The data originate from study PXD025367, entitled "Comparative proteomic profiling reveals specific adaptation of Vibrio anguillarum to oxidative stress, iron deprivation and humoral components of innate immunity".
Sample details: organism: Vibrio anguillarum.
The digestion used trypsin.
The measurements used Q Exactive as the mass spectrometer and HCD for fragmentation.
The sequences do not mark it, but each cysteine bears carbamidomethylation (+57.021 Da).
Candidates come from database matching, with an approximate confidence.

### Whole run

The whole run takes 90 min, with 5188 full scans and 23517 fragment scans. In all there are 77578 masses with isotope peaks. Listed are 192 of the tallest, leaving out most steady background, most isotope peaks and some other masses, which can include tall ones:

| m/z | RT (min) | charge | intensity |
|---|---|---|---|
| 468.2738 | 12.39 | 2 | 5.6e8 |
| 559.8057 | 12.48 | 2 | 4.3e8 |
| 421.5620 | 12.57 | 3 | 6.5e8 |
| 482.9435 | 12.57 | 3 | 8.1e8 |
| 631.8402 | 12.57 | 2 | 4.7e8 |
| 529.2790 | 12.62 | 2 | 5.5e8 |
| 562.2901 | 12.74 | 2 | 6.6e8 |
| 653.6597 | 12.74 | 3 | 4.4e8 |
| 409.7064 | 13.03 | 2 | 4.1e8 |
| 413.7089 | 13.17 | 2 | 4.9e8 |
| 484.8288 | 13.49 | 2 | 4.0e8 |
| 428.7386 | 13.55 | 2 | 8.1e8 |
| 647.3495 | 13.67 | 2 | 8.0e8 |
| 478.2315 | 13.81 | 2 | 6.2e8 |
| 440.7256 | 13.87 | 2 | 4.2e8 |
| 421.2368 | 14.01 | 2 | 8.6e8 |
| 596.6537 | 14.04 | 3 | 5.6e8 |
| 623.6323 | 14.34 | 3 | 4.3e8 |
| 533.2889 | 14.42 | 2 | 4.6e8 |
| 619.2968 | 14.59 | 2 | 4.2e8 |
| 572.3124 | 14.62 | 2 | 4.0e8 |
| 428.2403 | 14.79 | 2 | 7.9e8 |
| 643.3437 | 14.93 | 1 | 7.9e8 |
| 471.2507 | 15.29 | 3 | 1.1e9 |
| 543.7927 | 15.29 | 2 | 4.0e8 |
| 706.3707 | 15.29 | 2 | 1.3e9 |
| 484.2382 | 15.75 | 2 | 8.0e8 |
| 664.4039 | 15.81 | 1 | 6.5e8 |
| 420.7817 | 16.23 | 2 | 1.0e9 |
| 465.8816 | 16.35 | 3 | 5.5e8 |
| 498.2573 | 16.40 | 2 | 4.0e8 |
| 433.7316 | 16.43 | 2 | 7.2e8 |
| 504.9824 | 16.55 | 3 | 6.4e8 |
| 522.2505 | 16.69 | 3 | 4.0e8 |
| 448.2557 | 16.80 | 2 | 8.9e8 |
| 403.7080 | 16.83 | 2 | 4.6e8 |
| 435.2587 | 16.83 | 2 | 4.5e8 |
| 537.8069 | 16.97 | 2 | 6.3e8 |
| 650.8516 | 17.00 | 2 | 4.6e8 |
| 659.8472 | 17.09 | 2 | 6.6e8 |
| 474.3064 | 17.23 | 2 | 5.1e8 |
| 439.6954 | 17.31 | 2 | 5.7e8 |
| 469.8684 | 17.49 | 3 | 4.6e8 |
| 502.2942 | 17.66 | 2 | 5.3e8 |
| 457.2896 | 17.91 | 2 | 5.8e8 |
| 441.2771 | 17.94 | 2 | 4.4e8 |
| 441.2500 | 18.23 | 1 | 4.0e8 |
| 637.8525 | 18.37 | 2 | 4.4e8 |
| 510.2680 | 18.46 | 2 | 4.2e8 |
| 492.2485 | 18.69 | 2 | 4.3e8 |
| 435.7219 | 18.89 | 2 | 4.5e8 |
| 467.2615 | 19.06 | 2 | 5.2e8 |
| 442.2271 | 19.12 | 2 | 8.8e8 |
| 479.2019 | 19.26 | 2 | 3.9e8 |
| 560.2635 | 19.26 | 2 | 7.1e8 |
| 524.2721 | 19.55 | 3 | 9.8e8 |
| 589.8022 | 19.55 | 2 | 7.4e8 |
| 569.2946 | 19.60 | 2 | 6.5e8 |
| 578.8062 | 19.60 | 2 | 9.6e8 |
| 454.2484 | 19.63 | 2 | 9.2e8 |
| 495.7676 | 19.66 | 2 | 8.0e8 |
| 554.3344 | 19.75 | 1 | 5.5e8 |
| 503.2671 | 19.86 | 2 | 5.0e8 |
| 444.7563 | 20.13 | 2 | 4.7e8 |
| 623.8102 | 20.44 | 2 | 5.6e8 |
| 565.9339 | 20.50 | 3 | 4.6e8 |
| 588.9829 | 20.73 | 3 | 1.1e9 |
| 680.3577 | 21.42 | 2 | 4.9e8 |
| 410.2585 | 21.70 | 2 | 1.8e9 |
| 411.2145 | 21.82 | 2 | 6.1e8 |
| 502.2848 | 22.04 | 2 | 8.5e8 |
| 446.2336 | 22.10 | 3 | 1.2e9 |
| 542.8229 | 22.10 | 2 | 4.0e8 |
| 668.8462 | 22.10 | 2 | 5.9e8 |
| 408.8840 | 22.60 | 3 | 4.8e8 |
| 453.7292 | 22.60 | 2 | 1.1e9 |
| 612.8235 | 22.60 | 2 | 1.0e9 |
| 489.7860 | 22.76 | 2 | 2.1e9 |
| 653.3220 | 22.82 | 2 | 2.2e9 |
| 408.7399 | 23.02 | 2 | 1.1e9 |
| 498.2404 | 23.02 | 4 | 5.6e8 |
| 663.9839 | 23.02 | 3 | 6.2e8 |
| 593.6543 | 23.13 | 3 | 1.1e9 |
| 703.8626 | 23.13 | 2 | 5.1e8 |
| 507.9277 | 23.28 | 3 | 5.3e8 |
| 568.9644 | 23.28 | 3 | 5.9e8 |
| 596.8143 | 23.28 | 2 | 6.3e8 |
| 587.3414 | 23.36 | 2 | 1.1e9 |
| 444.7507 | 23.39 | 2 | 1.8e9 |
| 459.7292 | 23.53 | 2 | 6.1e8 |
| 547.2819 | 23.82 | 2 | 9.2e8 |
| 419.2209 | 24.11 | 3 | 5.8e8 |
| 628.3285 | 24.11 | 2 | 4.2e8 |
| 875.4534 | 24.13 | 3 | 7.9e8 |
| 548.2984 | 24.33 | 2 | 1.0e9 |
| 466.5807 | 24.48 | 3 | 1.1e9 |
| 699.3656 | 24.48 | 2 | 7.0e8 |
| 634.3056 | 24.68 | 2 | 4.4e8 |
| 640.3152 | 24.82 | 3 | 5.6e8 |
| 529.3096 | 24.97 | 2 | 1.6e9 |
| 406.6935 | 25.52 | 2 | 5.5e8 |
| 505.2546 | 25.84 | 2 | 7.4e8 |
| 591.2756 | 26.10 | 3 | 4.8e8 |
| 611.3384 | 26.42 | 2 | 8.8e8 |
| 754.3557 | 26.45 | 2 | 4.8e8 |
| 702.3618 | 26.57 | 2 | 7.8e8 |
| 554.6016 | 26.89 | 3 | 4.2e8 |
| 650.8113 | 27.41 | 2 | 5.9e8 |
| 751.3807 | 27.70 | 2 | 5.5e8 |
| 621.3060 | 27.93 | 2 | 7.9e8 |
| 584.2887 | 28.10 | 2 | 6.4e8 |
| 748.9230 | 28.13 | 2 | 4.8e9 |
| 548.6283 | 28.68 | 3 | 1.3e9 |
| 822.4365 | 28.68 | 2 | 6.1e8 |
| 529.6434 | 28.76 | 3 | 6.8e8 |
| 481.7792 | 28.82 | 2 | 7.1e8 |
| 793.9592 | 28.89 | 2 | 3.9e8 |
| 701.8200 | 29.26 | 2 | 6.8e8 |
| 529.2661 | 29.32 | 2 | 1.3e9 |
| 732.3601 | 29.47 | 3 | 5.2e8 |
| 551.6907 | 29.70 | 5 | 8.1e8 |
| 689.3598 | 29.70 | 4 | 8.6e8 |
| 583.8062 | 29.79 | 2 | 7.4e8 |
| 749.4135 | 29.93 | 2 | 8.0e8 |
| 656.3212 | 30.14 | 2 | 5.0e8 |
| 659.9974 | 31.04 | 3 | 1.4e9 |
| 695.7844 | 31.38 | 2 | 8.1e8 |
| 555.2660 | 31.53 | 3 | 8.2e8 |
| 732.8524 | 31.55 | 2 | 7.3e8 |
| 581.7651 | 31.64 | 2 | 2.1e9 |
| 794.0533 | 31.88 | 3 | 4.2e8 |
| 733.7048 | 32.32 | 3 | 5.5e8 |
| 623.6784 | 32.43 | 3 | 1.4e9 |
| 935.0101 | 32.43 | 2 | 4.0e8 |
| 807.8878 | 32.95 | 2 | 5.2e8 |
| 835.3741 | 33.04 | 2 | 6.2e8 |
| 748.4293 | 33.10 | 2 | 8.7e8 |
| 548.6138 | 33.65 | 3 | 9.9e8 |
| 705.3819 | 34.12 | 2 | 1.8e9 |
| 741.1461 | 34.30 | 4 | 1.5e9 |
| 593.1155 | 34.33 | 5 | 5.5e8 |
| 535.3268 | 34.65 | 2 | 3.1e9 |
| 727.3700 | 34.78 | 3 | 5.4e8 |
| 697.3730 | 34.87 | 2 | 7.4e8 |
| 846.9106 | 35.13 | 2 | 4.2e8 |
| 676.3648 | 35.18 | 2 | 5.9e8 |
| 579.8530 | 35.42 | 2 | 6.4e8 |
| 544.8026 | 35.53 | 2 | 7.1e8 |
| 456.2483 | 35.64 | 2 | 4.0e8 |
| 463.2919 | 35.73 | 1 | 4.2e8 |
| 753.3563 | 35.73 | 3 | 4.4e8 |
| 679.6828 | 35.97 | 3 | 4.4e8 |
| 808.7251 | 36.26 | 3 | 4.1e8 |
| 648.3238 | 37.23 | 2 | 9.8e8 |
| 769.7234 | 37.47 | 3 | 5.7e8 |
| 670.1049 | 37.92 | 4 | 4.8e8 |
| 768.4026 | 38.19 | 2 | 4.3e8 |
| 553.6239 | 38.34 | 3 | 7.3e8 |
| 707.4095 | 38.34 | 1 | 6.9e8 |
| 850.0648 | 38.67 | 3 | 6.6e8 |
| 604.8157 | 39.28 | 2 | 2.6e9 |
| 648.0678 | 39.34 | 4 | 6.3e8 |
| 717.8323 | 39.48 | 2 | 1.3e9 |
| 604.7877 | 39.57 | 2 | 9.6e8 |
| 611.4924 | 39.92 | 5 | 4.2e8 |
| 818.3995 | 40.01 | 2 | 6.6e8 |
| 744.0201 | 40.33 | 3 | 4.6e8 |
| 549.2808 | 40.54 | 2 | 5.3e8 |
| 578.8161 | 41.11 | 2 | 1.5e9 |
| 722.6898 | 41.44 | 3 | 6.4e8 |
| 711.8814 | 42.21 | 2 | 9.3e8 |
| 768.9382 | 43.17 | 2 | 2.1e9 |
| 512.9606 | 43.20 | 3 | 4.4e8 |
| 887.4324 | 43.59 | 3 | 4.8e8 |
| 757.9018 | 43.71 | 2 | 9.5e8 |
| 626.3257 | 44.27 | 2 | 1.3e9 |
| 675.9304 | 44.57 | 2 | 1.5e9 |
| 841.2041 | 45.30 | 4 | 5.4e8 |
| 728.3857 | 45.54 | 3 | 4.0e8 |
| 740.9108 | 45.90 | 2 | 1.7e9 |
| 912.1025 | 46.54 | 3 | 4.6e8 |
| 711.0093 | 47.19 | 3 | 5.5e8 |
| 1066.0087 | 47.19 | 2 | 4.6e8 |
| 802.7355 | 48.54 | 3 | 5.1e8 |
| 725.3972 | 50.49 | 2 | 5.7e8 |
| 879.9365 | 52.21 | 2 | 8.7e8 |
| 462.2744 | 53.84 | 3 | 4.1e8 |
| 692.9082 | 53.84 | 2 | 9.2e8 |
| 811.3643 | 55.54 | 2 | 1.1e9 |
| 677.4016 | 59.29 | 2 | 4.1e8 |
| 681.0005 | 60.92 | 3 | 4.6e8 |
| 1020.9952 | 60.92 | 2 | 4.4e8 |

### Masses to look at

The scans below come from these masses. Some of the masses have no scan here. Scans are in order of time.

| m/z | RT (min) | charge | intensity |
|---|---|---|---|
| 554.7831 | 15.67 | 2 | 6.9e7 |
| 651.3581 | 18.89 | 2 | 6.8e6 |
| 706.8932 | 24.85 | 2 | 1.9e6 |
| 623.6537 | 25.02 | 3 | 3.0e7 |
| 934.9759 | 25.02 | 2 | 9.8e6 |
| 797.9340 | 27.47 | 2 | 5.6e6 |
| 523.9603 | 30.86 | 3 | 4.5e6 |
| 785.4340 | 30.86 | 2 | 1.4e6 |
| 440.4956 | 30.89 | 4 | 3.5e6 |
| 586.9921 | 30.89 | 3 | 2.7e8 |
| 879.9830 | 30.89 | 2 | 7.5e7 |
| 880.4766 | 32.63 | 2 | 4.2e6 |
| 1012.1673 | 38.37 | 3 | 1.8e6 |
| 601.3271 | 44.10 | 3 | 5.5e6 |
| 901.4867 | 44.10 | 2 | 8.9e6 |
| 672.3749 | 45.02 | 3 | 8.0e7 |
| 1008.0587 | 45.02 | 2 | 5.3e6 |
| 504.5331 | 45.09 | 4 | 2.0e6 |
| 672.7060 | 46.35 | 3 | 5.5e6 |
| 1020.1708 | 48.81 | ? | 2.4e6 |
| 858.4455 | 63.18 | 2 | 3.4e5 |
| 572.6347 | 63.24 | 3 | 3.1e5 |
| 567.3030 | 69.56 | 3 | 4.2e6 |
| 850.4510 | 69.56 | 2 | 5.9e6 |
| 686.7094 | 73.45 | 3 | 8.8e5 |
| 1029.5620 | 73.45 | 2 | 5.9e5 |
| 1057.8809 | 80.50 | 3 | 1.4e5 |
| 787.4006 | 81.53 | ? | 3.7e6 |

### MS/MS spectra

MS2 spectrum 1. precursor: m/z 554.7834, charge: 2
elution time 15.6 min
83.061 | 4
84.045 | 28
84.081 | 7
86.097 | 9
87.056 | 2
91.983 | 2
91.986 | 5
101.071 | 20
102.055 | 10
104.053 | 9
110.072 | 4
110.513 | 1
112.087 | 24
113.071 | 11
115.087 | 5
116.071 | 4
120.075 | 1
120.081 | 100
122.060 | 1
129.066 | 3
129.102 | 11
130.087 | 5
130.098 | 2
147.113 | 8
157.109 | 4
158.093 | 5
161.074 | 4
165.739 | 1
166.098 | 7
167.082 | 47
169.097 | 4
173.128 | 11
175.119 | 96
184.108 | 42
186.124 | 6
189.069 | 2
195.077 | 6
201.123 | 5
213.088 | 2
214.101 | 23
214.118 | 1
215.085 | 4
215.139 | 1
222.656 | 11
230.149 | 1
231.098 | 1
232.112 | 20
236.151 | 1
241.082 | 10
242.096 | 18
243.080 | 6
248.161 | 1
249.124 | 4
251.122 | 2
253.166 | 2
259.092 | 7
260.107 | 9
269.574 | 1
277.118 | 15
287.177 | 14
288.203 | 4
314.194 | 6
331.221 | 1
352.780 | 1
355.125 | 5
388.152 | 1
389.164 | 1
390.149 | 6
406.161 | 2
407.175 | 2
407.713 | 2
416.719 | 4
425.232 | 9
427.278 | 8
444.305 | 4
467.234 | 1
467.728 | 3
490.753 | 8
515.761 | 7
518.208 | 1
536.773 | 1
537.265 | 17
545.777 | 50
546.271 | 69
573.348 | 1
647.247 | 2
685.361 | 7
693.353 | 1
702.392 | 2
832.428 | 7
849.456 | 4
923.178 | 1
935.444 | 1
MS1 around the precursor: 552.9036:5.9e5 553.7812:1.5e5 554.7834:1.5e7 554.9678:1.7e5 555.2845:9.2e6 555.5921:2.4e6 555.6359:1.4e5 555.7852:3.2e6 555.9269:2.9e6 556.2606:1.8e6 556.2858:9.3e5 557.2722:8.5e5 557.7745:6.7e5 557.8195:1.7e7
What each peak is: imm. E-H2O at 84.045; imm. L/I at 86.097; a1 at 101.071; imm. E at 102.055; imm. M at 104.053; imm. R-NH3 at 112.087; imm. F at 120.081; y1-H2O at 157.109; y1-NH3 at 158.093; y1 at 175.119; internal EE-CO at 231.098; a2 at 232.112; internal EE-H2O at 241.082; b2-H2O at 242.096; b2-NH3 at 243.080; internal FE-CO at 249.124; internal EE at 259.092; b2 at 260.107; internal FE at 277.118; y4²⁺ at 287.177; y2-NH3 at 314.194; y2 at 331.221; internal FEE-H2O at 388.152; b3-H2O at 389.164; b3-NH3 at 390.149; internal FEE at 406.161; b3 at 407.175; y6-NH3²⁺ at 416.719; y6²⁺ at 425.232; y3-NH3 at 427.278; y3 at 444.305; b7²⁺ at 467.728; y7²⁺ at 490.753; b4-H2O at 518.208; precursor-H2O²⁺ at 545.777; precursor-NH3²⁺ at 546.271; y4 at 573.348; b5-H2O at 647.247; y5-NH3 at 685.361; y5 at 702.392; y6-NH3 at 832.428; y6 at 849.456
Possible sequences:
- QMFEEIRR, probability 0.99

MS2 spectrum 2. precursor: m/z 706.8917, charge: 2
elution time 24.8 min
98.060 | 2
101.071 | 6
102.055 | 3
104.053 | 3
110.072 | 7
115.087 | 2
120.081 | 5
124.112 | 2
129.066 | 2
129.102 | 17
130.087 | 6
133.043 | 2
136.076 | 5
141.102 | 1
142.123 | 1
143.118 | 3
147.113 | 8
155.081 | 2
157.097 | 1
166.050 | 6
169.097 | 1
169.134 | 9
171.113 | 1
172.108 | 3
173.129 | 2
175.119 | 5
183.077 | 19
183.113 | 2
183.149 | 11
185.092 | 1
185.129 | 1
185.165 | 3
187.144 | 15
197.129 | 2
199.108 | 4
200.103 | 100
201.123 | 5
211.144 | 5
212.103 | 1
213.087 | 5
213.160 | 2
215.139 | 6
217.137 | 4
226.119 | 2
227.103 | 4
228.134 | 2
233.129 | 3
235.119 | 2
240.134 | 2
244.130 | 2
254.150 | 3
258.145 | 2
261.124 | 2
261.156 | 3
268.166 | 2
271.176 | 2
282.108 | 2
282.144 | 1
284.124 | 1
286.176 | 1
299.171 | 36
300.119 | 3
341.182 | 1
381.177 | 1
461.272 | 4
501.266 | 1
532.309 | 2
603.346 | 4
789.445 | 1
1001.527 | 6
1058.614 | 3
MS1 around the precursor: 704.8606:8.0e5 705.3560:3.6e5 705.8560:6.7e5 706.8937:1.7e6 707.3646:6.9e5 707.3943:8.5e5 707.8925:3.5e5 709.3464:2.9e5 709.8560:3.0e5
What each peak is: imm. Q at 101.071; y1-H2O at 129.102; y1-NH3 at 130.087; internal VA-CO at 143.118; y1 at 147.113; internal VA at 171.113; a2 at 172.108; internal SL-CO at 173.129; b2-NH3 at 183.077; internal SL-H2O at 183.113; internal LP-CO at 183.149; internal PD-CO at 185.092; internal VL-CO at 185.165; b2 at 200.103; internal SL at 201.123; internal LP at 211.144; internal PD at 213.087; internal VL at 213.160; internal QV at 228.134; internal SVA-H2O at 240.134; y2-NH3 at 244.130; internal SVA at 258.145; y2 at 261.156; a3 at 271.176; internal PDS-H2O at 282.108; b3-NH3 at 282.144; b3 at 299.171; internal PDS at 300.119; y4 at 461.272; y10²⁺ at 501.266; y5 at 532.309; y6 at 603.346; y8 at 789.445; y10 at 1001.527
Possible sequences:
- AQVLPDSVAASLNK, probability 0.99

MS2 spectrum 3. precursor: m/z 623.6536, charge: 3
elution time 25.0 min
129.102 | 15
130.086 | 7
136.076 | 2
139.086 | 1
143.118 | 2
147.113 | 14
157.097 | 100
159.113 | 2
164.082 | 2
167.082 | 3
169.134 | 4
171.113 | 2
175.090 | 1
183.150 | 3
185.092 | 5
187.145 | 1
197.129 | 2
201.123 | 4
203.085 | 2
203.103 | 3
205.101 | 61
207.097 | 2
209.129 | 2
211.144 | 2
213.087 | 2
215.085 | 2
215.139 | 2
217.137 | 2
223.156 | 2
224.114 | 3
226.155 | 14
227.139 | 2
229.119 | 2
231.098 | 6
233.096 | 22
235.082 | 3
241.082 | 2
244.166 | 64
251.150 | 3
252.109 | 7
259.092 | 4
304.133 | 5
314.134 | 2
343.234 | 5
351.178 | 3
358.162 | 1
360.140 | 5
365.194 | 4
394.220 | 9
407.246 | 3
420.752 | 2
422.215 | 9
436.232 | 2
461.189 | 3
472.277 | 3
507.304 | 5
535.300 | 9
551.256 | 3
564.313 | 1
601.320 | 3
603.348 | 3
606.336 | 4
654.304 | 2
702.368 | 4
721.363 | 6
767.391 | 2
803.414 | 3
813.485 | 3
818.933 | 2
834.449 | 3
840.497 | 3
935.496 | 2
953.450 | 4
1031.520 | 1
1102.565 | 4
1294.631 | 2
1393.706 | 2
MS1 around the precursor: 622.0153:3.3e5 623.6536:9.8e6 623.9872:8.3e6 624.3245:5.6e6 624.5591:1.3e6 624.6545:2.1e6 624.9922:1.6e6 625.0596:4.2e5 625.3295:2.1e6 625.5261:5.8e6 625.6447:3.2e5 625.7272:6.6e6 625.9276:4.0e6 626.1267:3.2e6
What each peak is: y1-H2O at 129.102; y1-NH3 at 130.086; internal AV-CO at 143.118; y1 at 147.113; internal VP-CO at 169.134; internal AV at 171.113; internal MA-CO at 175.090; internal TT-H2O at 185.092; internal LT-CO at 187.145; internal VP at 197.129; internal DL-CO at 201.123; internal MA at 203.085; internal TT at 203.103; a2 at 205.101; internal TE-H2O at 213.087; b2-H2O at 215.085; internal LT at 215.139; internal HL-CO at 223.156; internal NH-CO at 224.114; y2-H2O at 226.155; y2-NH3 at 227.139; internal DL at 229.119; internal TE at 231.098; b2 at 233.096; internal EE-H2O at 241.082; y2 at 244.166; internal HL at 251.150; internal NH at 252.109; internal EE at 259.092; b3 at 304.133; y3 at 343.234; internal VNH at 351.178; internal EEV at 358.162; internal TEE at 360.140; internal NHL at 365.194; internal AVNH at 422.215; internal NHLA at 436.232; internal TTEE at 461.189; y4 at 472.277; y5 at 601.320; b6 at 654.304; y6 at 702.368; b7 at 767.391; y7 at 803.414; y15²⁺ at 818.933; b9 at 953.450; y9 at 1031.520; y10 at 1102.565
Possible sequences:
- TMAVNHLADLTTEEVPK, probability 0.99

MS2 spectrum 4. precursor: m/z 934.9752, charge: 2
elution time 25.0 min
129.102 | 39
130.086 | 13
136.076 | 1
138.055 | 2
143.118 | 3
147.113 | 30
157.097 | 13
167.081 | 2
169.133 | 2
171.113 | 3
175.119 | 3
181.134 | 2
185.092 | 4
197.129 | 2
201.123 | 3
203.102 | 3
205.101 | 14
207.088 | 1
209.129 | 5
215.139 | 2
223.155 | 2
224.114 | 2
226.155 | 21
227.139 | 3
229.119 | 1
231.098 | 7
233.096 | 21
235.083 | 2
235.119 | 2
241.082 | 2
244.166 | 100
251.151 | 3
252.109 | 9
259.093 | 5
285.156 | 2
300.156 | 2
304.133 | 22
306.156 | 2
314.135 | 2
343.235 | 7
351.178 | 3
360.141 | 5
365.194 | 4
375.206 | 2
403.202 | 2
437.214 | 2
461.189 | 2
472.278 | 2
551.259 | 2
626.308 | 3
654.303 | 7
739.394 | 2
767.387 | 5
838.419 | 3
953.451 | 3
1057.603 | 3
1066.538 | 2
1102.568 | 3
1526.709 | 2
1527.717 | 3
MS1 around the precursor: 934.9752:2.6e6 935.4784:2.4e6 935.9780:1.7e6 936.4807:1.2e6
Same neutral mass as scan 3, at another charge and at about the same time. The peaks in common include that scan's b6, b7, b9, y1, y2, y3, y4 and y10.
What each peak is: y1-H2O at 129.102; y1-NH3 at 130.086; internal AV-CO at 143.118; y1 at 147.113; internal VP-CO at 169.133; internal AV at 171.113; internal TT-H2O at 185.092; internal VP at 197.129; internal DL-CO at 201.123; internal TT at 203.102; a2 at 205.101; internal LT at 215.139; internal HL-CO at 223.155; internal NH-CO at 224.114; y2-H2O at 226.155; y2-NH3 at 227.139; internal DL at 229.119; internal TE at 231.098; b2 at 233.096; internal EE-H2O at 241.082; y2 at 244.166; internal HL at 251.151; internal NH at 252.109; internal EE at 259.093; internal AVN at 285.156; internal LAD at 300.156; b3 at 304.133; y3 at 343.235; internal VNH at 351.178; internal TEE at 360.141; internal NHL at 365.194; a4 at 375.206; b4 at 403.202; internal HLAD at 437.214; internal TTEE at 461.189; y4 at 472.278; b12-NH3²⁺ at 626.308; b6 at 654.303; a7 at 739.394; b7 at 767.387; b8 at 838.419; b9 at 953.451; b10 at 1066.538; y10 at 1102.568; b14 at 1526.709; b14 iso1 at 1527.717
Possible sequences:
- TMAVNHLADLTTEEVPK, probability 0.99

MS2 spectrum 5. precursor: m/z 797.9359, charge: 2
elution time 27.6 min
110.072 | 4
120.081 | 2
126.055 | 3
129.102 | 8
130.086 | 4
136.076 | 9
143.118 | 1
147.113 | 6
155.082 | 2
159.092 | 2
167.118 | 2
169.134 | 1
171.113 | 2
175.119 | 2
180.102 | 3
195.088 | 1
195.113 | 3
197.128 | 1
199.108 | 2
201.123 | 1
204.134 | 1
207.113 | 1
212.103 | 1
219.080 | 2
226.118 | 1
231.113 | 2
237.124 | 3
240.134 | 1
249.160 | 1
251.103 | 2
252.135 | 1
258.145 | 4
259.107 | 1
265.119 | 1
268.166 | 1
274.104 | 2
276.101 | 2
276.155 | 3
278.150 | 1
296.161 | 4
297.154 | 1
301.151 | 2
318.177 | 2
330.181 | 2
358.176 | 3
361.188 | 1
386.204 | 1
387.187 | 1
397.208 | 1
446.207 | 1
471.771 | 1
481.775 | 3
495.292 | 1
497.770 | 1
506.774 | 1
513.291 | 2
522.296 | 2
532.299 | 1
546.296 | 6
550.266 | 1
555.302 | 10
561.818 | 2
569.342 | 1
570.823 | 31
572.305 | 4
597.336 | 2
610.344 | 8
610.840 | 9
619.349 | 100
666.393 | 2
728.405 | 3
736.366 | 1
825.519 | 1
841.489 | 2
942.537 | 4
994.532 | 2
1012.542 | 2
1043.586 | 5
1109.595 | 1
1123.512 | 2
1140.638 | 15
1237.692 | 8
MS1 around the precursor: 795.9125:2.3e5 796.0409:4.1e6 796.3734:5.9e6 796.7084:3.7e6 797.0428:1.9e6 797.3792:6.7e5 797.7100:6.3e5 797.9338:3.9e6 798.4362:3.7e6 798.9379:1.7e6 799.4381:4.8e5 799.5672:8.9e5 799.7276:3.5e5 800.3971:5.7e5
What each peak is: imm. F at 120.081; y1-H2O at 129.102; y1-NH3 at 130.086; y1 at 147.113; internal PP-CO at 167.118; internal VP-CO at 169.134; internal PT-CO at 171.113; internal PP at 195.113; internal VP at 197.128; internal PT at 199.108; a2 at 231.113; y2-H2O at 258.145; b2 at 259.107; y2 at 276.155; internal PPT-H2O at 278.150; internal PPT at 296.161; internal PAQ at 297.154; a3 at 330.181; b3 at 358.176; y3-H2O at 386.204; y3-NH3 at 387.187; internal PPTT at 397.208; y8²⁺ at 471.771; y9-H2O²⁺ at 513.291; y9²⁺ at 522.296; y10-H2O²⁺ at 561.818; internal PTTLR at 569.342; y10²⁺ at 570.823; y5 at 572.305; y11-H2O²⁺ at 610.344; y11-NH3²⁺ at 610.840; y11²⁺ at 619.349; internal PPTTLR at 666.393; y6 at 728.405; b7-H2O at 736.366; y7 at 841.489; y8 at 942.537; y9 at 1043.586; y10 at 1140.638; y11 at 1237.692
Possible sequences:
- [Gln->pyro-Glu]-QFVPPTTLRPAQEK, probability 0.99

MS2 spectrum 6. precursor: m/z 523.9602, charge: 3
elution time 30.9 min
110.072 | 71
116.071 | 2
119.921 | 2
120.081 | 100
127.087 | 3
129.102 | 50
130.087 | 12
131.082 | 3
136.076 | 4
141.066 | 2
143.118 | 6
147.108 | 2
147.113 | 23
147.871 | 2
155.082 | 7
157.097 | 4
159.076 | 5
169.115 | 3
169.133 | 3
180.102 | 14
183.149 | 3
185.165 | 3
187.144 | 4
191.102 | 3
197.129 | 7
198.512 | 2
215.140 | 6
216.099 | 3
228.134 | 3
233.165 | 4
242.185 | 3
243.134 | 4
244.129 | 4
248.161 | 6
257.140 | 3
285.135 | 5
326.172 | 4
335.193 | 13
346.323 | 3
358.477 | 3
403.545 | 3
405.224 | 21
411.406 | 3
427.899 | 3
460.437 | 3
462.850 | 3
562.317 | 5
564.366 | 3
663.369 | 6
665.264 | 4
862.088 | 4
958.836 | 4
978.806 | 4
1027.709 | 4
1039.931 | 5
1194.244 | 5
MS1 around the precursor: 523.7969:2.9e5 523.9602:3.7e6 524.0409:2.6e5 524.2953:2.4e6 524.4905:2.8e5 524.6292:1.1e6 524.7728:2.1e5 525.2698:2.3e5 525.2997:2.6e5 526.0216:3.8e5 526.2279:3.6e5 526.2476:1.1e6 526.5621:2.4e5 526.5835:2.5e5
What each peak is: imm. H at 110.072; y2-NH3²⁺ at 116.071; imm. F at 120.081; a2 at 127.087; y1-H2O at 129.102; y1-NH3 at 130.087; internal TG-CO at 131.082; internal TG-H2O at 141.066; y1 at 147.113; b2 at 155.082; internal TG at 159.076; internal IT-CO at 187.144; internal IT-H2O at 197.129; internal IT at 215.140; internal TGG at 216.099; internal GGL at 228.134; internal LE at 243.134; y2 at 248.161; internal HF-CO at 257.140; internal HF at 285.135; y3 at 335.193; b4 at 405.224; y6 at 562.317; y7 at 663.369
Possible sequences:
- PGIHFLEITGGLSTK, probability 0.99

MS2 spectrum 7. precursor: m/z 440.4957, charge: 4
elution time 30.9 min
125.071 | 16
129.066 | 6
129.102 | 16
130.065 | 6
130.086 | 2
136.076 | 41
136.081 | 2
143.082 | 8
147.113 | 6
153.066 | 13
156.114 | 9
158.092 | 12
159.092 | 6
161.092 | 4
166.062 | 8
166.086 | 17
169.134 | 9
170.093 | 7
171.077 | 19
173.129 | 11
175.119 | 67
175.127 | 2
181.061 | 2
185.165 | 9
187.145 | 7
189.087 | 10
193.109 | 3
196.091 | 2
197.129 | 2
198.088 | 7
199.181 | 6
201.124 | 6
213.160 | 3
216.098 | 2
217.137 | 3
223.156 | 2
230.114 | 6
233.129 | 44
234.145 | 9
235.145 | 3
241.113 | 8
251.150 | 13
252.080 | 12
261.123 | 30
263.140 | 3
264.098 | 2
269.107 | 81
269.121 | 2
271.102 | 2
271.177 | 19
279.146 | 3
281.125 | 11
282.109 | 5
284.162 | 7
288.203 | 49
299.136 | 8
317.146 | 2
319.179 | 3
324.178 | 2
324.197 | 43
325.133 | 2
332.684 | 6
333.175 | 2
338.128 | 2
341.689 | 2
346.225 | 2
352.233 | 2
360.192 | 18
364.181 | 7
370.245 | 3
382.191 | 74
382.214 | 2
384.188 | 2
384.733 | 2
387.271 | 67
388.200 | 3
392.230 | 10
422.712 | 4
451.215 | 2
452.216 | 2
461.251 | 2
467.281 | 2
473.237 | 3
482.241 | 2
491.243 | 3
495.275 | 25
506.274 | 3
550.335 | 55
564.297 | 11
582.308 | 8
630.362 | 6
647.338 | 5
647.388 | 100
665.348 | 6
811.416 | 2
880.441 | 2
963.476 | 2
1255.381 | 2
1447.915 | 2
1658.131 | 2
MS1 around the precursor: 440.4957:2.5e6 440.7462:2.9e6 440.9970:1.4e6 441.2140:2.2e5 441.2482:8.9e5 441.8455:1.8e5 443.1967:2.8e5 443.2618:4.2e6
What each peak is: imm. Y at 136.076; y1-NH3 at 158.092; internal ST-CO at 161.092; internal ST-H2O at 171.077; internal LS-CO at 173.129; y1 at 175.119; internal VL-CO at 185.165; internal ST at 189.087; internal QS-H2O at 198.088; internal LS at 201.124; internal VL at 213.160; internal QS at 216.098; internal HL-CO at 223.156; internal TQ at 230.114; internal PY-CO at 233.129; internal YV-CO at 235.145; a2 at 241.113; internal HL at 251.150; internal PY at 261.123; internal YV at 263.140; b2 at 269.107; y2-NH3 at 271.177; y2 at 288.203; internal STQ-H2O at 299.136; internal STQ at 317.146; y5²⁺ at 324.197; b6-H2O²⁺ at 333.175; internal PYV at 360.192; b3-H2O at 364.181; y3-NH3 at 370.245; b3 at 382.191; y3 at 387.271; a4 at 467.281; b9-H2O²⁺ at 491.243; b4 at 495.275; y4 at 550.335; b5-H2O at 564.297; b5 at 582.308; y5-NH3 at 630.362; y5 at 647.388; b6-H2O at 665.348; b7 at 811.416; b8-H2O at 880.441
Possible sequences:
- MHLLSTQSTIPYVLR, probability 0.99

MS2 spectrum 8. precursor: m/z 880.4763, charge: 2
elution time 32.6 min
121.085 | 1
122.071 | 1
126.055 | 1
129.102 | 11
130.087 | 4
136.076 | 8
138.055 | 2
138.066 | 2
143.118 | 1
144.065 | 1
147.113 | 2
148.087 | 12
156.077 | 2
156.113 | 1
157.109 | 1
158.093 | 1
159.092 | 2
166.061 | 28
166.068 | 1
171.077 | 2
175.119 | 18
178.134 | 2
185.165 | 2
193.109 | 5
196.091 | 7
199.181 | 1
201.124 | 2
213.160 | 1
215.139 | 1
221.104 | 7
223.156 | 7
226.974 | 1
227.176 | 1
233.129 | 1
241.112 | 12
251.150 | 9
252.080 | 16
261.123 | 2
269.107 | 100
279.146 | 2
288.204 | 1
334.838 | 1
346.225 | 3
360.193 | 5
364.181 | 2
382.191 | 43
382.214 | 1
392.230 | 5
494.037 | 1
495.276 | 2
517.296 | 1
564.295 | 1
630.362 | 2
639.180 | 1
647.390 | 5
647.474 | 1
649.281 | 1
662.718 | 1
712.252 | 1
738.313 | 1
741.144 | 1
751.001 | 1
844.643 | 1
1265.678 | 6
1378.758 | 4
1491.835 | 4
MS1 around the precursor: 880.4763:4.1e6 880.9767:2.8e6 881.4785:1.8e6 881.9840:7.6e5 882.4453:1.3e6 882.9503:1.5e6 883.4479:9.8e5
Relative to scan 7, this peptide measures about 0.98 Da heavier. Recurring here: that scan's b2, b3, b4, y1, y2 and y5.
What each peak is: imm. Y at 136.076; y1-H2O at 157.109; y1-NH3 at 158.093; y1 at 175.119; internal VL-CO at 185.165; internal LL-CO at 199.181; internal LS at 201.124; internal VL at 213.160; internal TI at 215.139; internal HL-CO at 223.156; internal LL at 227.176; internal PY-CO at 233.129; a2 at 241.112; internal HL at 251.150; internal PY at 261.123; b2 at 269.107; y2 at 288.204; internal PYV at 360.193; b3-H2O at 364.181; b3 at 382.191; b4 at 495.276; b5-H2O at 564.295; y5-NH3 at 630.362; y5 at 647.390; y11 at 1265.678; y12 at 1378.758; y13 at 1491.835
Possible sequences:
- MHLLSTQ[Deamidated]STIPYVLR, probability 0.85
- something else, probability 0.15

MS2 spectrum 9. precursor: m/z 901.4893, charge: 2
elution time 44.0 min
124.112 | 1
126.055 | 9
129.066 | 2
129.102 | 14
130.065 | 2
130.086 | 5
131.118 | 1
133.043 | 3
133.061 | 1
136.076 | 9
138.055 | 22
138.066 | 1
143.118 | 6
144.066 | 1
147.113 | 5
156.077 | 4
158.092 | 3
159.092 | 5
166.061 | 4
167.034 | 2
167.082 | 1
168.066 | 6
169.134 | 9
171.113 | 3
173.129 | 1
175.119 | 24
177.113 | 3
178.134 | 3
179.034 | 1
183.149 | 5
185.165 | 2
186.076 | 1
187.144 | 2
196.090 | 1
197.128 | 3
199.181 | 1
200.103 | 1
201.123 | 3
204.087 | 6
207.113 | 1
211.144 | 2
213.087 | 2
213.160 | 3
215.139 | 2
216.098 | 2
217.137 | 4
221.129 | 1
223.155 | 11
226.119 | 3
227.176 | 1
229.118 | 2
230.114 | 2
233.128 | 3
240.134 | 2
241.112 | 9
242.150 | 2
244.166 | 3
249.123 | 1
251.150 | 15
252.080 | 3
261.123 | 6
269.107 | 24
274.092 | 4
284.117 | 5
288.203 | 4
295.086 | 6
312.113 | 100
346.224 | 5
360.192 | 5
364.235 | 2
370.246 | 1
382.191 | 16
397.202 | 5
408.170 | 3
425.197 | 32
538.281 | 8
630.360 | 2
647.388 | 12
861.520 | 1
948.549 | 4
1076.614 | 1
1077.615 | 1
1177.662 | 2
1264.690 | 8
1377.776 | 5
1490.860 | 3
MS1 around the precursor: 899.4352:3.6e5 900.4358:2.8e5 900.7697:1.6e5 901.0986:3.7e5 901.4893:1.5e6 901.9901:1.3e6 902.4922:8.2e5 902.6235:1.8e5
Against scan 7, the neutral mass is about 43.01 Da heavier. The peaks in common include that scan's y1, y2 and y5. Moved by the same mass: scan 7's b2 to 312.113, b3 to 425.197, b4 to 538.281.
What each peak is: imm. Y at 136.076; y1-NH3 at 158.092; internal LS-CO at 173.129; y1 at 175.119; internal IP-CO at 183.149; internal VL-CO at 185.165; internal TI-CO at 187.144; internal TI-H2O at 197.128; internal LL-CO at 199.181; internal LS at 201.123; internal IP at 211.144; internal VL at 213.160; internal TI at 215.139; internal QS at 216.098; internal HL-CO at 223.155; internal LL at 227.176; internal TQ at 230.114; internal PY-CO at 233.128; internal HL at 251.150; internal PY at 261.123; a2 at 284.117; y2 at 288.203; b2 at 312.113; internal PYV at 360.192; internal HLL at 364.235; y3-NH3 at 370.246; a3 at 397.202; b3 at 425.197; b4 at 538.281; y5-NH3 at 630.360; y5 at 647.388; y7 at 861.520; y8 at 948.549; y9 at 1076.614; y9 iso1 at 1077.615; y10 at 1177.662; y11 at 1264.690; y12 at 1377.776; y13 at 1490.860
Possible sequences:
- [Carbamyl]-MHLLSTQSTIPYVLR, probability 0.85
- something else, probability 0.15

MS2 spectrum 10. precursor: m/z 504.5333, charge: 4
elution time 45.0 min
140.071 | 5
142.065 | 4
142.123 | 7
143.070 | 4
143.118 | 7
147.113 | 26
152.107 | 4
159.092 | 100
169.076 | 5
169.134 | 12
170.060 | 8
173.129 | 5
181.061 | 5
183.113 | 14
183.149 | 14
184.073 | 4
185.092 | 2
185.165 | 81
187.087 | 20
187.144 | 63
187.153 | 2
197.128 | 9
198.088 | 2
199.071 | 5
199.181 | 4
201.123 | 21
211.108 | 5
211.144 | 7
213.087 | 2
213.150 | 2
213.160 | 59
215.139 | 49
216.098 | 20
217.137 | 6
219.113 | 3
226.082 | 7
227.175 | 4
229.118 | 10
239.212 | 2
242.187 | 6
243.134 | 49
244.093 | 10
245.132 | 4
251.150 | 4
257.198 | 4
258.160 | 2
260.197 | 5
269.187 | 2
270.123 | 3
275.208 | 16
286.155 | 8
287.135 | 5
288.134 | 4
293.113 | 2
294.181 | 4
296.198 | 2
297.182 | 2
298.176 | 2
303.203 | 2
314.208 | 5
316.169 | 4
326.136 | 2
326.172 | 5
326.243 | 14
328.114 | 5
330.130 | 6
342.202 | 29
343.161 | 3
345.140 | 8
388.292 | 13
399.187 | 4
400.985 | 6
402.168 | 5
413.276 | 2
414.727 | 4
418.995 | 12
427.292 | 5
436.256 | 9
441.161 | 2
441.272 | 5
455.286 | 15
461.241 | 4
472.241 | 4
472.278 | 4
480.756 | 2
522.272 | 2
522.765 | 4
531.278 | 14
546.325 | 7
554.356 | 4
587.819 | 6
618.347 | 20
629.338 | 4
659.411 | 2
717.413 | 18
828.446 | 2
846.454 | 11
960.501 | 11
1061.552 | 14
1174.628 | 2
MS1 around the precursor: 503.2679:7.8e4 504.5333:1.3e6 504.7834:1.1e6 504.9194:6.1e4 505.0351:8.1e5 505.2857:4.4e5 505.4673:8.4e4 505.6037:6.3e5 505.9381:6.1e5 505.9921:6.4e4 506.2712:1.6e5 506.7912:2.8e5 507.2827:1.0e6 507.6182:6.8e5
What each peak is: y1 at 147.113; imm. W at 159.092; a2 at 185.165; internal TL-CO at 187.144; internal TL-H2O at 197.128; internal TN-H2O at 198.088; internal EV-CO at 201.123; internal EV-H2O at 211.108; b2 at 213.160; internal TL at 215.139; internal TN at 216.098; internal NE-H2O at 226.082; internal EV at 229.118; internal LK at 242.187; internal LE at 243.134; internal NE at 244.093; y2-H2O at 257.198; internal VW-CO at 258.160; internal WT-H2O at 270.123; y2 at 275.208; internal VW at 286.155; internal WT at 288.134; b3 at 326.243; internal VDD at 330.130; internal VLE at 342.202; internal NEV at 343.161; internal TNE at 345.140; y3 at 388.292; y7-H2O²⁺ at 414.727; a4 at 427.292; internal VLEV at 441.272; b4 at 455.286; y8-NH3²⁺ at 472.241; y8²⁺ at 480.756; y9-H2O²⁺ at 522.272; y9-NH3²⁺ at 522.765; y9²⁺ at 531.278; b5 at 554.356; y10²⁺ at 587.819; y5 at 618.347; y11-H2O²⁺ at 629.338; y6 at 717.413; y7-H2O at 828.446; y7 at 846.454; y8 at 960.501; y9 at 1061.552; y10 at 1174.628
Possible sequences:
- LVLEVWTLTNEVDDLKK, probability 0.99

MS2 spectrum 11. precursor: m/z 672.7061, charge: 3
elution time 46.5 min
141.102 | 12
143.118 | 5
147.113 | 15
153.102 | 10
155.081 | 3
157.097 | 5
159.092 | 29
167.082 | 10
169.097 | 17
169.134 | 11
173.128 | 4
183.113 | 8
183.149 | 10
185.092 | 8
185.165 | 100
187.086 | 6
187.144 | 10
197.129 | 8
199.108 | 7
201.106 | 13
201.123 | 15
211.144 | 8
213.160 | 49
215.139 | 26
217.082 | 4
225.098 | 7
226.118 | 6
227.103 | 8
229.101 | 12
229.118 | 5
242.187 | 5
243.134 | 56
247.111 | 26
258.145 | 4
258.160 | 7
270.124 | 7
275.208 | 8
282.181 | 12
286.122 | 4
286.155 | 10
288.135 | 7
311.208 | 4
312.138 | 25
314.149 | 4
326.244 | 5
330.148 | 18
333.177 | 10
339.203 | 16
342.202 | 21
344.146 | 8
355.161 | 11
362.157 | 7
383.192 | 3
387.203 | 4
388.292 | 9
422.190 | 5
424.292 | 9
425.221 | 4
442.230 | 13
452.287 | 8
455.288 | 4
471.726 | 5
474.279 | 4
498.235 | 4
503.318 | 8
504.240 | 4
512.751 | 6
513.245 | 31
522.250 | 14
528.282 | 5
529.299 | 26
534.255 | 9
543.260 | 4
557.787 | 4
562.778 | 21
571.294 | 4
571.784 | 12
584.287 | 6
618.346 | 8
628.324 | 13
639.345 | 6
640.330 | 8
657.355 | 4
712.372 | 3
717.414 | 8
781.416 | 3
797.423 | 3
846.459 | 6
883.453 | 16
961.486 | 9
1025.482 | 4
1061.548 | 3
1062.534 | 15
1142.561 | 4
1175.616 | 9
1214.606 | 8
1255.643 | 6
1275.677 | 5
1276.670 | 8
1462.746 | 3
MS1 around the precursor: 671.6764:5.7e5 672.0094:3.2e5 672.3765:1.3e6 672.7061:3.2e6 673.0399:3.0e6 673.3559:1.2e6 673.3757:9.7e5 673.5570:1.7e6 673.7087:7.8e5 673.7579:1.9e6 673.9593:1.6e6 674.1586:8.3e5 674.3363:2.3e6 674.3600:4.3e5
Relative to scan 10, the neutral mass is about 0.99 Da heavier. Shared peaks include scan 10's b3, b4, y1, y2, y3, y5, y6 and y7. Shifted by that mass: scan 10's y8 to 961.486, y9 to 1062.534, y10 to 1175.616.
What each peak is: y1 at 147.113; imm. W at 159.092; a2 at 185.165; b2 at 213.160; y2 at 275.208; b3 at 326.244; internal VLE at 342.202; internal N[Deamidated]EV at 344.146; internal VWT at 387.203; y3 at 388.292; b4 at 455.288; y4 at 503.318; internal LEVW at 528.282; y5 at 618.346; y6 at 717.414; y13²⁺ at 781.416; y7 at 846.459; y8 at 961.486; y9 at 1062.534; y10 at 1175.616; y11 at 1276.670; y12 at 1462.746
Possible sequences:
- LVLEVWTLTN[Deamidated]EVDDLKK, probability 0.99

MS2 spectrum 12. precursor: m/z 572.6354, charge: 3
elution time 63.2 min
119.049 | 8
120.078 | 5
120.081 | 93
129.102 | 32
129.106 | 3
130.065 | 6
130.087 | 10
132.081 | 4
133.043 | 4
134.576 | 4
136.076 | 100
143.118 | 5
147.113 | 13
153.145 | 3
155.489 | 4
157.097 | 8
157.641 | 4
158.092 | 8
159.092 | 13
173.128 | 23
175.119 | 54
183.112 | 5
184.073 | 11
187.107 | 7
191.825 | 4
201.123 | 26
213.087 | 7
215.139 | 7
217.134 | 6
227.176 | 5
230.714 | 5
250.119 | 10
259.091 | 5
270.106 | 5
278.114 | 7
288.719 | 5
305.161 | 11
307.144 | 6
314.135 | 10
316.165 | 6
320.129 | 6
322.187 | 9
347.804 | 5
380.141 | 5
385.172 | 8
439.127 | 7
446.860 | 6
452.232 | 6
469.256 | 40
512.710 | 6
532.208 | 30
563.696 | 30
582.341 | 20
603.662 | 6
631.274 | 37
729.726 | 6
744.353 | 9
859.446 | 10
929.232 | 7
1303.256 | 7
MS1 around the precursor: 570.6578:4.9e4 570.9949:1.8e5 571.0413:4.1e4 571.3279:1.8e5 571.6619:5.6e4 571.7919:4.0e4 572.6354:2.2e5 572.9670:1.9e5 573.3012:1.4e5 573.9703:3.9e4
What each peak is: imm. F at 120.081; imm. Y at 136.076; y1-NH3 at 158.092; y1 at 175.119; b2 at 213.087; internal LI at 227.176; internal NY-CO at 250.119; internal NY at 278.114; y2-NH3 at 305.161; b3 at 314.135; internal TAM[Oxidation] at 320.129; y2 at 322.187; b4 at 385.172; y3-NH3 at 452.232; y3 at 469.256; b5 at 532.208; y4 at 582.341; b6 at 631.274; b7 at 744.353; y6 at 859.446
Possible sequences:
- PDTAM[Oxidation]VLINYIFFR, probability 0.99

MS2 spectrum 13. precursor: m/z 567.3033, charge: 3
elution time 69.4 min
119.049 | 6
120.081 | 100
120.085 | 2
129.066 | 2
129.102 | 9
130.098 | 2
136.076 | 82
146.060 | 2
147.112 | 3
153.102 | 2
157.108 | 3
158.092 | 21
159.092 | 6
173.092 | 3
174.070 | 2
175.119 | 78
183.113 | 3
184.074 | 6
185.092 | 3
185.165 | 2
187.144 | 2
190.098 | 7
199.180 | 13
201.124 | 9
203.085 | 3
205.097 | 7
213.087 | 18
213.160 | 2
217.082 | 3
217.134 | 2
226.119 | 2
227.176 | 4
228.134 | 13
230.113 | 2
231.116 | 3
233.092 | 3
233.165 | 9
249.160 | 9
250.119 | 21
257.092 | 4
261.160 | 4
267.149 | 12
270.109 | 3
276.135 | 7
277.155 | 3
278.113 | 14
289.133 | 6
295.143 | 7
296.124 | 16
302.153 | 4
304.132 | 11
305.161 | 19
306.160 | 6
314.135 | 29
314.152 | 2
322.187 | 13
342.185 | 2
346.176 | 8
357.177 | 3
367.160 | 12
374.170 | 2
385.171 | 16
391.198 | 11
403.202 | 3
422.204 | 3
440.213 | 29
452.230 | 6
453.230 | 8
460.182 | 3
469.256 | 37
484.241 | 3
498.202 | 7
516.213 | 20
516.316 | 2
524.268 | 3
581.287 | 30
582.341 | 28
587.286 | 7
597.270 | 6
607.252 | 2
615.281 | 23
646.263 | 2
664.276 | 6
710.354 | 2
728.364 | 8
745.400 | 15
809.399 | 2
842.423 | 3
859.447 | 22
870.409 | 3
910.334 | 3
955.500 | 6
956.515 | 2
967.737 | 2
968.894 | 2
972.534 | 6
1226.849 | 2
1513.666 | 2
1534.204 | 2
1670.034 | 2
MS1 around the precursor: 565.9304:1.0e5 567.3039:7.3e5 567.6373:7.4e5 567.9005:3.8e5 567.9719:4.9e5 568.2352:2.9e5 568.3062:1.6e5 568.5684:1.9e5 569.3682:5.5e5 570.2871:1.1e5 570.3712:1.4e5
Compared with scan 12, the neutral mass is about 16.00 Da lighter. Shared peaks include scan 12's b2, b3, b4, y1, y2, y3, y4 and y6. Shifted by that mass: scan 12's b5 to 516.213, b6 to 615.281, b7 to 728.364.
What each peak is: imm. F at 120.081; imm. Y at 136.076; y1-H2O at 157.108; y1-NH3 at 158.092; internal TA at 173.092; y1 at 175.119; a2 at 185.092; internal VL-CO at 185.165; internal LI-CO at 199.180; internal AM at 203.085; b2 at 213.087; internal VL at 213.160; internal DT at 217.082; internal LI at 227.176; internal IN at 228.134; internal MV at 231.116; internal IF-CO at 233.165; internal YI-CO at 249.160; internal NY-CO at 250.119; internal IF at 261.160; internal FF-CO at 267.149; internal YI at 277.155; internal NY at 278.113; internal FF at 295.143; b3-H2O at 296.124; internal AMV at 302.153; internal TAM at 304.132; y2-NH3 at 305.161; b3 at 314.135; y2 at 322.187; a4 at 357.177; b4-H2O at 367.160; b4 at 385.171; internal INY at 391.198; internal TAMV at 403.202; y3-NH3 at 452.230; y3 at 469.256; b5-H2O at 498.202; b5 at 516.213; y4 at 582.341; a6 at 587.286; b6-H2O at 597.270; b6 at 615.281; b7-H2O at 710.354; b7 at 728.364; y5 at 745.400; y6-NH3 at 842.423; y6 at 859.447; b9 at 955.500; y7 at 972.534
Possible sequences:
- PDTAMVLINYIFFR, probability 0.99

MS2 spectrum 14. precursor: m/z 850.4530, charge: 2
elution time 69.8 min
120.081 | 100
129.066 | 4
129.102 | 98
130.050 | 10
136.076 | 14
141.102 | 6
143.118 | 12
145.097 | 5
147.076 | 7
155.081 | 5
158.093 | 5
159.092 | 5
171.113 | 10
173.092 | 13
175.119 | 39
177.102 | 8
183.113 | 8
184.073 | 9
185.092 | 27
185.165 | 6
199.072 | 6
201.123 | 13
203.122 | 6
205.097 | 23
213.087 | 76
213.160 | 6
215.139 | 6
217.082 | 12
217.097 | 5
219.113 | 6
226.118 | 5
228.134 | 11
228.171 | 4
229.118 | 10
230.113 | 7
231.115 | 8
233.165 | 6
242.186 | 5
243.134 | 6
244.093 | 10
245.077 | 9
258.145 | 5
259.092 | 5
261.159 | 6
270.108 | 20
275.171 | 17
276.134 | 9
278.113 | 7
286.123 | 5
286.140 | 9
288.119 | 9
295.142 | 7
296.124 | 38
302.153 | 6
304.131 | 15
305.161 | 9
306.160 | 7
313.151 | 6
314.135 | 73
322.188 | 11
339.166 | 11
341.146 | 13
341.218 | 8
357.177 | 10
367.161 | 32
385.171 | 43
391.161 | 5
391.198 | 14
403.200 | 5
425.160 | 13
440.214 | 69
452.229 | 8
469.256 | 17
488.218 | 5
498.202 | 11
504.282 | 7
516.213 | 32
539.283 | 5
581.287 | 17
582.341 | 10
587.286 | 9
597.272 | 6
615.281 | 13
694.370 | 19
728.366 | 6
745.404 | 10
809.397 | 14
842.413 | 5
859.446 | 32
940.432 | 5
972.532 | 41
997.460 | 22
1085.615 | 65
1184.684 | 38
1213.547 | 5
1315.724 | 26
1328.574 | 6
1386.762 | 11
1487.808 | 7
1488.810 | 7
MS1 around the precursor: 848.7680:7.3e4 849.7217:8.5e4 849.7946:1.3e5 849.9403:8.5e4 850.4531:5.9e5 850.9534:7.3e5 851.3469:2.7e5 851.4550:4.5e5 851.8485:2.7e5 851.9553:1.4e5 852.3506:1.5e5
Same neutral mass as scan 13, in a different charge state and at about the same time. Shared peaks include scan 13's b7, y1, y2, y3, y4, y5, y6 and y7.
What each peak is: imm. F at 120.081; imm. Y at 136.076; internal TA-CO at 145.097; internal TA-H2O at 155.081; y1-NH3 at 158.093; internal TA at 173.092; y1 at 175.119; a2 at 185.092; internal VL-CO at 185.165; internal DT-H2O at 199.072; internal MV-CO at 203.122; b2 at 213.087; internal VL at 213.160; internal DT at 217.082; internal IN at 228.134; internal MV at 231.115; internal IF-CO at 233.165; internal IF at 261.159; internal DTA-H2O at 270.108; internal NY at 278.113; internal TAM-H2O at 286.123; a3 at 286.140; internal DTA at 288.119; internal FF at 295.142; b3-H2O at 296.124; internal AMV at 302.153; internal TAM at 304.131; y2-NH3 at 305.161; b3 at 314.135; y2 at 322.188; internal LIN at 341.218; a4 at 357.177; b4-H2O at 367.161; b4 at 385.171; internal INY at 391.198; internal TAMV at 403.200; y3-NH3 at 452.229; y3 at 469.256; a5 at 488.218; b5-H2O at 498.202; internal LINY at 504.282; b5 at 516.213; y4 at 582.341; a6 at 587.286; b6-H2O at 597.272; b6 at 615.281; b7 at 728.366; y5 at 745.404; y6-NH3 at 842.413; y6 at 859.446; y7 at 972.532; y8 at 1085.615; y9 at 1184.684; y10 at 1315.724; y11 at 1386.762; y12 at 1487.808; y12 iso1 at 1488.810
Possible sequences:
- PDTAMVLINYIFFR, probability 0.99

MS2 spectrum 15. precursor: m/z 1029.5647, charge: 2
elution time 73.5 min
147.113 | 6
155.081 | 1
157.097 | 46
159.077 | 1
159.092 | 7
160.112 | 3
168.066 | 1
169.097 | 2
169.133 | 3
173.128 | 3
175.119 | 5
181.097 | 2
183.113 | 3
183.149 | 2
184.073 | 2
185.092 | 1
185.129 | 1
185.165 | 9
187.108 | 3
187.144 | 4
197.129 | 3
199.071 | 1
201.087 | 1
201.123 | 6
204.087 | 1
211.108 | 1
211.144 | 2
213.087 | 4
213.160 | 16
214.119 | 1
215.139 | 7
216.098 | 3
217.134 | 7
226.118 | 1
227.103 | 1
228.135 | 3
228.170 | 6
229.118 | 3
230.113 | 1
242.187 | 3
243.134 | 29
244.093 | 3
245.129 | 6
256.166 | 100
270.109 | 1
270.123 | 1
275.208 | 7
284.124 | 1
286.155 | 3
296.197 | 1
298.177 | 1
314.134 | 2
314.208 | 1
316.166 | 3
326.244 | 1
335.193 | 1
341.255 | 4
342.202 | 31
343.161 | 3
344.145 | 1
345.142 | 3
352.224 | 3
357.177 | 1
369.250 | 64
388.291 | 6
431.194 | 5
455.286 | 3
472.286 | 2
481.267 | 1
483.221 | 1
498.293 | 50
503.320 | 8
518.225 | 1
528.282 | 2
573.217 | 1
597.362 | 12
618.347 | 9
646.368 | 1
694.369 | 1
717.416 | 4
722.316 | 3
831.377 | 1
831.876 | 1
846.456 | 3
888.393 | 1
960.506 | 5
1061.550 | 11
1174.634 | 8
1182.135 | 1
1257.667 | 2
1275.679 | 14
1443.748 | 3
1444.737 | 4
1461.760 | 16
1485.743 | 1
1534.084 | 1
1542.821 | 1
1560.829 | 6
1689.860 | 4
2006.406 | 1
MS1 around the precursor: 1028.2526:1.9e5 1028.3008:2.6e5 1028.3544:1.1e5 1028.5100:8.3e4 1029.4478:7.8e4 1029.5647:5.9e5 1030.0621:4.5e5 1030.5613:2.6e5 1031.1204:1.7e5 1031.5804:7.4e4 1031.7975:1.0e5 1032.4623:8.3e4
Relative to scan 10, the neutral mass is about 43.01 Da heavier. Recurring here: that scan's y2, y3, y5, y6, y7, y8, y9 and y10. Shifted by that mass: scan 10's b2 to 256.166, b3 to 369.250, b4 to 498.293, b5 to 597.362.
What each peak is: y1 at 147.113; b1 at 157.097; imm. W at 159.092; internal VL-CO at 185.165; internal TL-CO at 187.144; internal TL-H2O at 197.129; internal EV-CO at 201.123; internal EV-H2O at 211.108; internal VL at 213.160; internal TL at 215.139; internal TN at 216.098; a2 at 228.170; internal EV at 229.118; internal LK at 242.187; internal LE at 243.134; internal NE at 244.093; b2 at 256.166; y2 at 275.208; internal VW at 286.155; a3 at 341.255; internal VLE at 342.202; internal NEV at 343.161; internal EVD at 344.145; internal TNE at 345.142; b3 at 369.250; y3 at 388.291; b4 at 498.293; y4 at 503.320; internal LEVW at 528.282; b5 at 597.362; y5 at 618.347; y6 at 717.416; y7 at 846.456; y8 at 960.506; y9 at 1061.550; y10 at 1174.634; y11-H2O at 1257.667; y11 at 1275.679; y12-H2O at 1443.748; y12-NH3 at 1444.737; y12 at 1461.760; y13-H2O at 1542.821; y13 at 1560.829; y14 at 1689.860
Possible sequences:
- [Carbamyl]-LVLEVWTLTNEVDDLKK, probability 0.90

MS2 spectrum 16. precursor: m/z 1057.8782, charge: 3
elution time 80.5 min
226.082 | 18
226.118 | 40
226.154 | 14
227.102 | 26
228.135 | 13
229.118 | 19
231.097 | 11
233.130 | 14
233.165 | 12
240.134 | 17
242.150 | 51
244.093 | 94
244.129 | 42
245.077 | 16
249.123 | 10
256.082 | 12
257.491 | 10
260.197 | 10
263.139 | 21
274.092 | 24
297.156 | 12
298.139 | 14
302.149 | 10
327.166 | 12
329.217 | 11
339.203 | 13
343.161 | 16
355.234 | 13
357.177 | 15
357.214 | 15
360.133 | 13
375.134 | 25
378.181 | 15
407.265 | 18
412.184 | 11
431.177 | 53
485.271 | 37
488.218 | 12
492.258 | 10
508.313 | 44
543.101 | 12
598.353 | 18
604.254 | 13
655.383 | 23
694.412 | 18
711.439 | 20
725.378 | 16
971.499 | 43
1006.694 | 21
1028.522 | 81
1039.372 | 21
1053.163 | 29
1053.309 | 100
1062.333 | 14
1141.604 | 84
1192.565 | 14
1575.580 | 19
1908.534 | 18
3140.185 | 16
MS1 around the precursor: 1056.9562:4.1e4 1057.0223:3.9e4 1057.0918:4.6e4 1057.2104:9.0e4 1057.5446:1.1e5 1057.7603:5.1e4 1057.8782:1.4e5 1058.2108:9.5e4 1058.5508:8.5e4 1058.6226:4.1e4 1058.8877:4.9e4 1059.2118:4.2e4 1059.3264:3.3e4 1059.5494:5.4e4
What each peak is: b2-H2O at 226.118; b2-NH3 at 227.102; internal IGG at 228.135; b2 at 244.129; y2 at 260.197; a3 at 329.217; b3-H2O at 339.203; internal DQV at 343.161; internal IQL at 355.234; internal LDQ at 357.177; b3 at 357.214; internal NEM at 375.134; y3 at 407.265; b4 at 485.271; internal NEMI at 488.218; y4 at 508.313; b5 at 598.353; y5 at 655.383; b6-NH3 at 694.412; b6 at 711.439; y9 at 971.499; y10 at 1028.522; y11 at 1141.604
Possible sequences:
- DKIQLINNM[Oxidation]LDQVNEMIIGGGMAFTFLK selected as M+2, probability 0.60
- DKIQLINNMLDQVNEM[Oxidation]IIGGGMAFTFLK selected as M+2, probability 0.25
- something else, probability 0.15

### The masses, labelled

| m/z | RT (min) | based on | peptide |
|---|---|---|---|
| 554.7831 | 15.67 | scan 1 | QMFEEIRR |
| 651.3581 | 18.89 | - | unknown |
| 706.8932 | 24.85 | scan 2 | AQVLPDSVAASLNK |
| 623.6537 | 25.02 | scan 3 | TMAVNHLADLTTEEVPK |
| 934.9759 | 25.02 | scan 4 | TMAVNHLADLTTEEVPK |
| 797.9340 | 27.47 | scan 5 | [Gln->pyro-Glu]-QFVPPTTLRPAQEK |
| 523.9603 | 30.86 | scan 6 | PGIHFLEITGGLSTK |
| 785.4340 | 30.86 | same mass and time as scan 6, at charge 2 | PGIHFLEITGGLSTK |
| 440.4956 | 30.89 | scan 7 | MHLLSTQSTIPYVLR |
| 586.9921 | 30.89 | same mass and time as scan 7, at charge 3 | MHLLSTQSTIPYVLR |
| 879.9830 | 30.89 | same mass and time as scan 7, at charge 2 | MHLLSTQSTIPYVLR |
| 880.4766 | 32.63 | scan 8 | MHLLSTQ[Deamidated]STIPYVLR |
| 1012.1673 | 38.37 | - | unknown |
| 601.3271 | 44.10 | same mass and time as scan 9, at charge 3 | [Carbamyl]-MHLLSTQSTIPYVLR |
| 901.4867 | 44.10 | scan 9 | [Carbamyl]-MHLLSTQSTIPYVLR |
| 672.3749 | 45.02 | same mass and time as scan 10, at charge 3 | LVLEVWTLTNEVDDLKK |
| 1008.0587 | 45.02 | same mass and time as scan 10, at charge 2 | LVLEVWTLTNEVDDLKK |
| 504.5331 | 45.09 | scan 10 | LVLEVWTLTNEVDDLKK |
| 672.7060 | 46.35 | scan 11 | LVLEVWTLTN[Deamidated]EVDDLKK |
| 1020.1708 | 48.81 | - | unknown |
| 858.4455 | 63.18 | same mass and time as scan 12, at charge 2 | PDTAM[Oxidation]VLINYIFFR |
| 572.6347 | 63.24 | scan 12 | PDTAM[Oxidation]VLINYIFFR |
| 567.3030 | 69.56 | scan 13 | PDTAMVLINYIFFR |
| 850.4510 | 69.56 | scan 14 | PDTAMVLINYIFFR |
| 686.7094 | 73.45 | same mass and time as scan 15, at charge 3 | [Carbamyl]-LVLEVWTLTNEVDDLKK |
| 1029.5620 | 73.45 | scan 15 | [Carbamyl]-LVLEVWTLTNEVDDLKK |
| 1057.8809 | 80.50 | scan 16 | DKIQLINNM[Oxidation]LDQVNEMIIGGGMAFTFLK selected as M+2 (uncertain) |
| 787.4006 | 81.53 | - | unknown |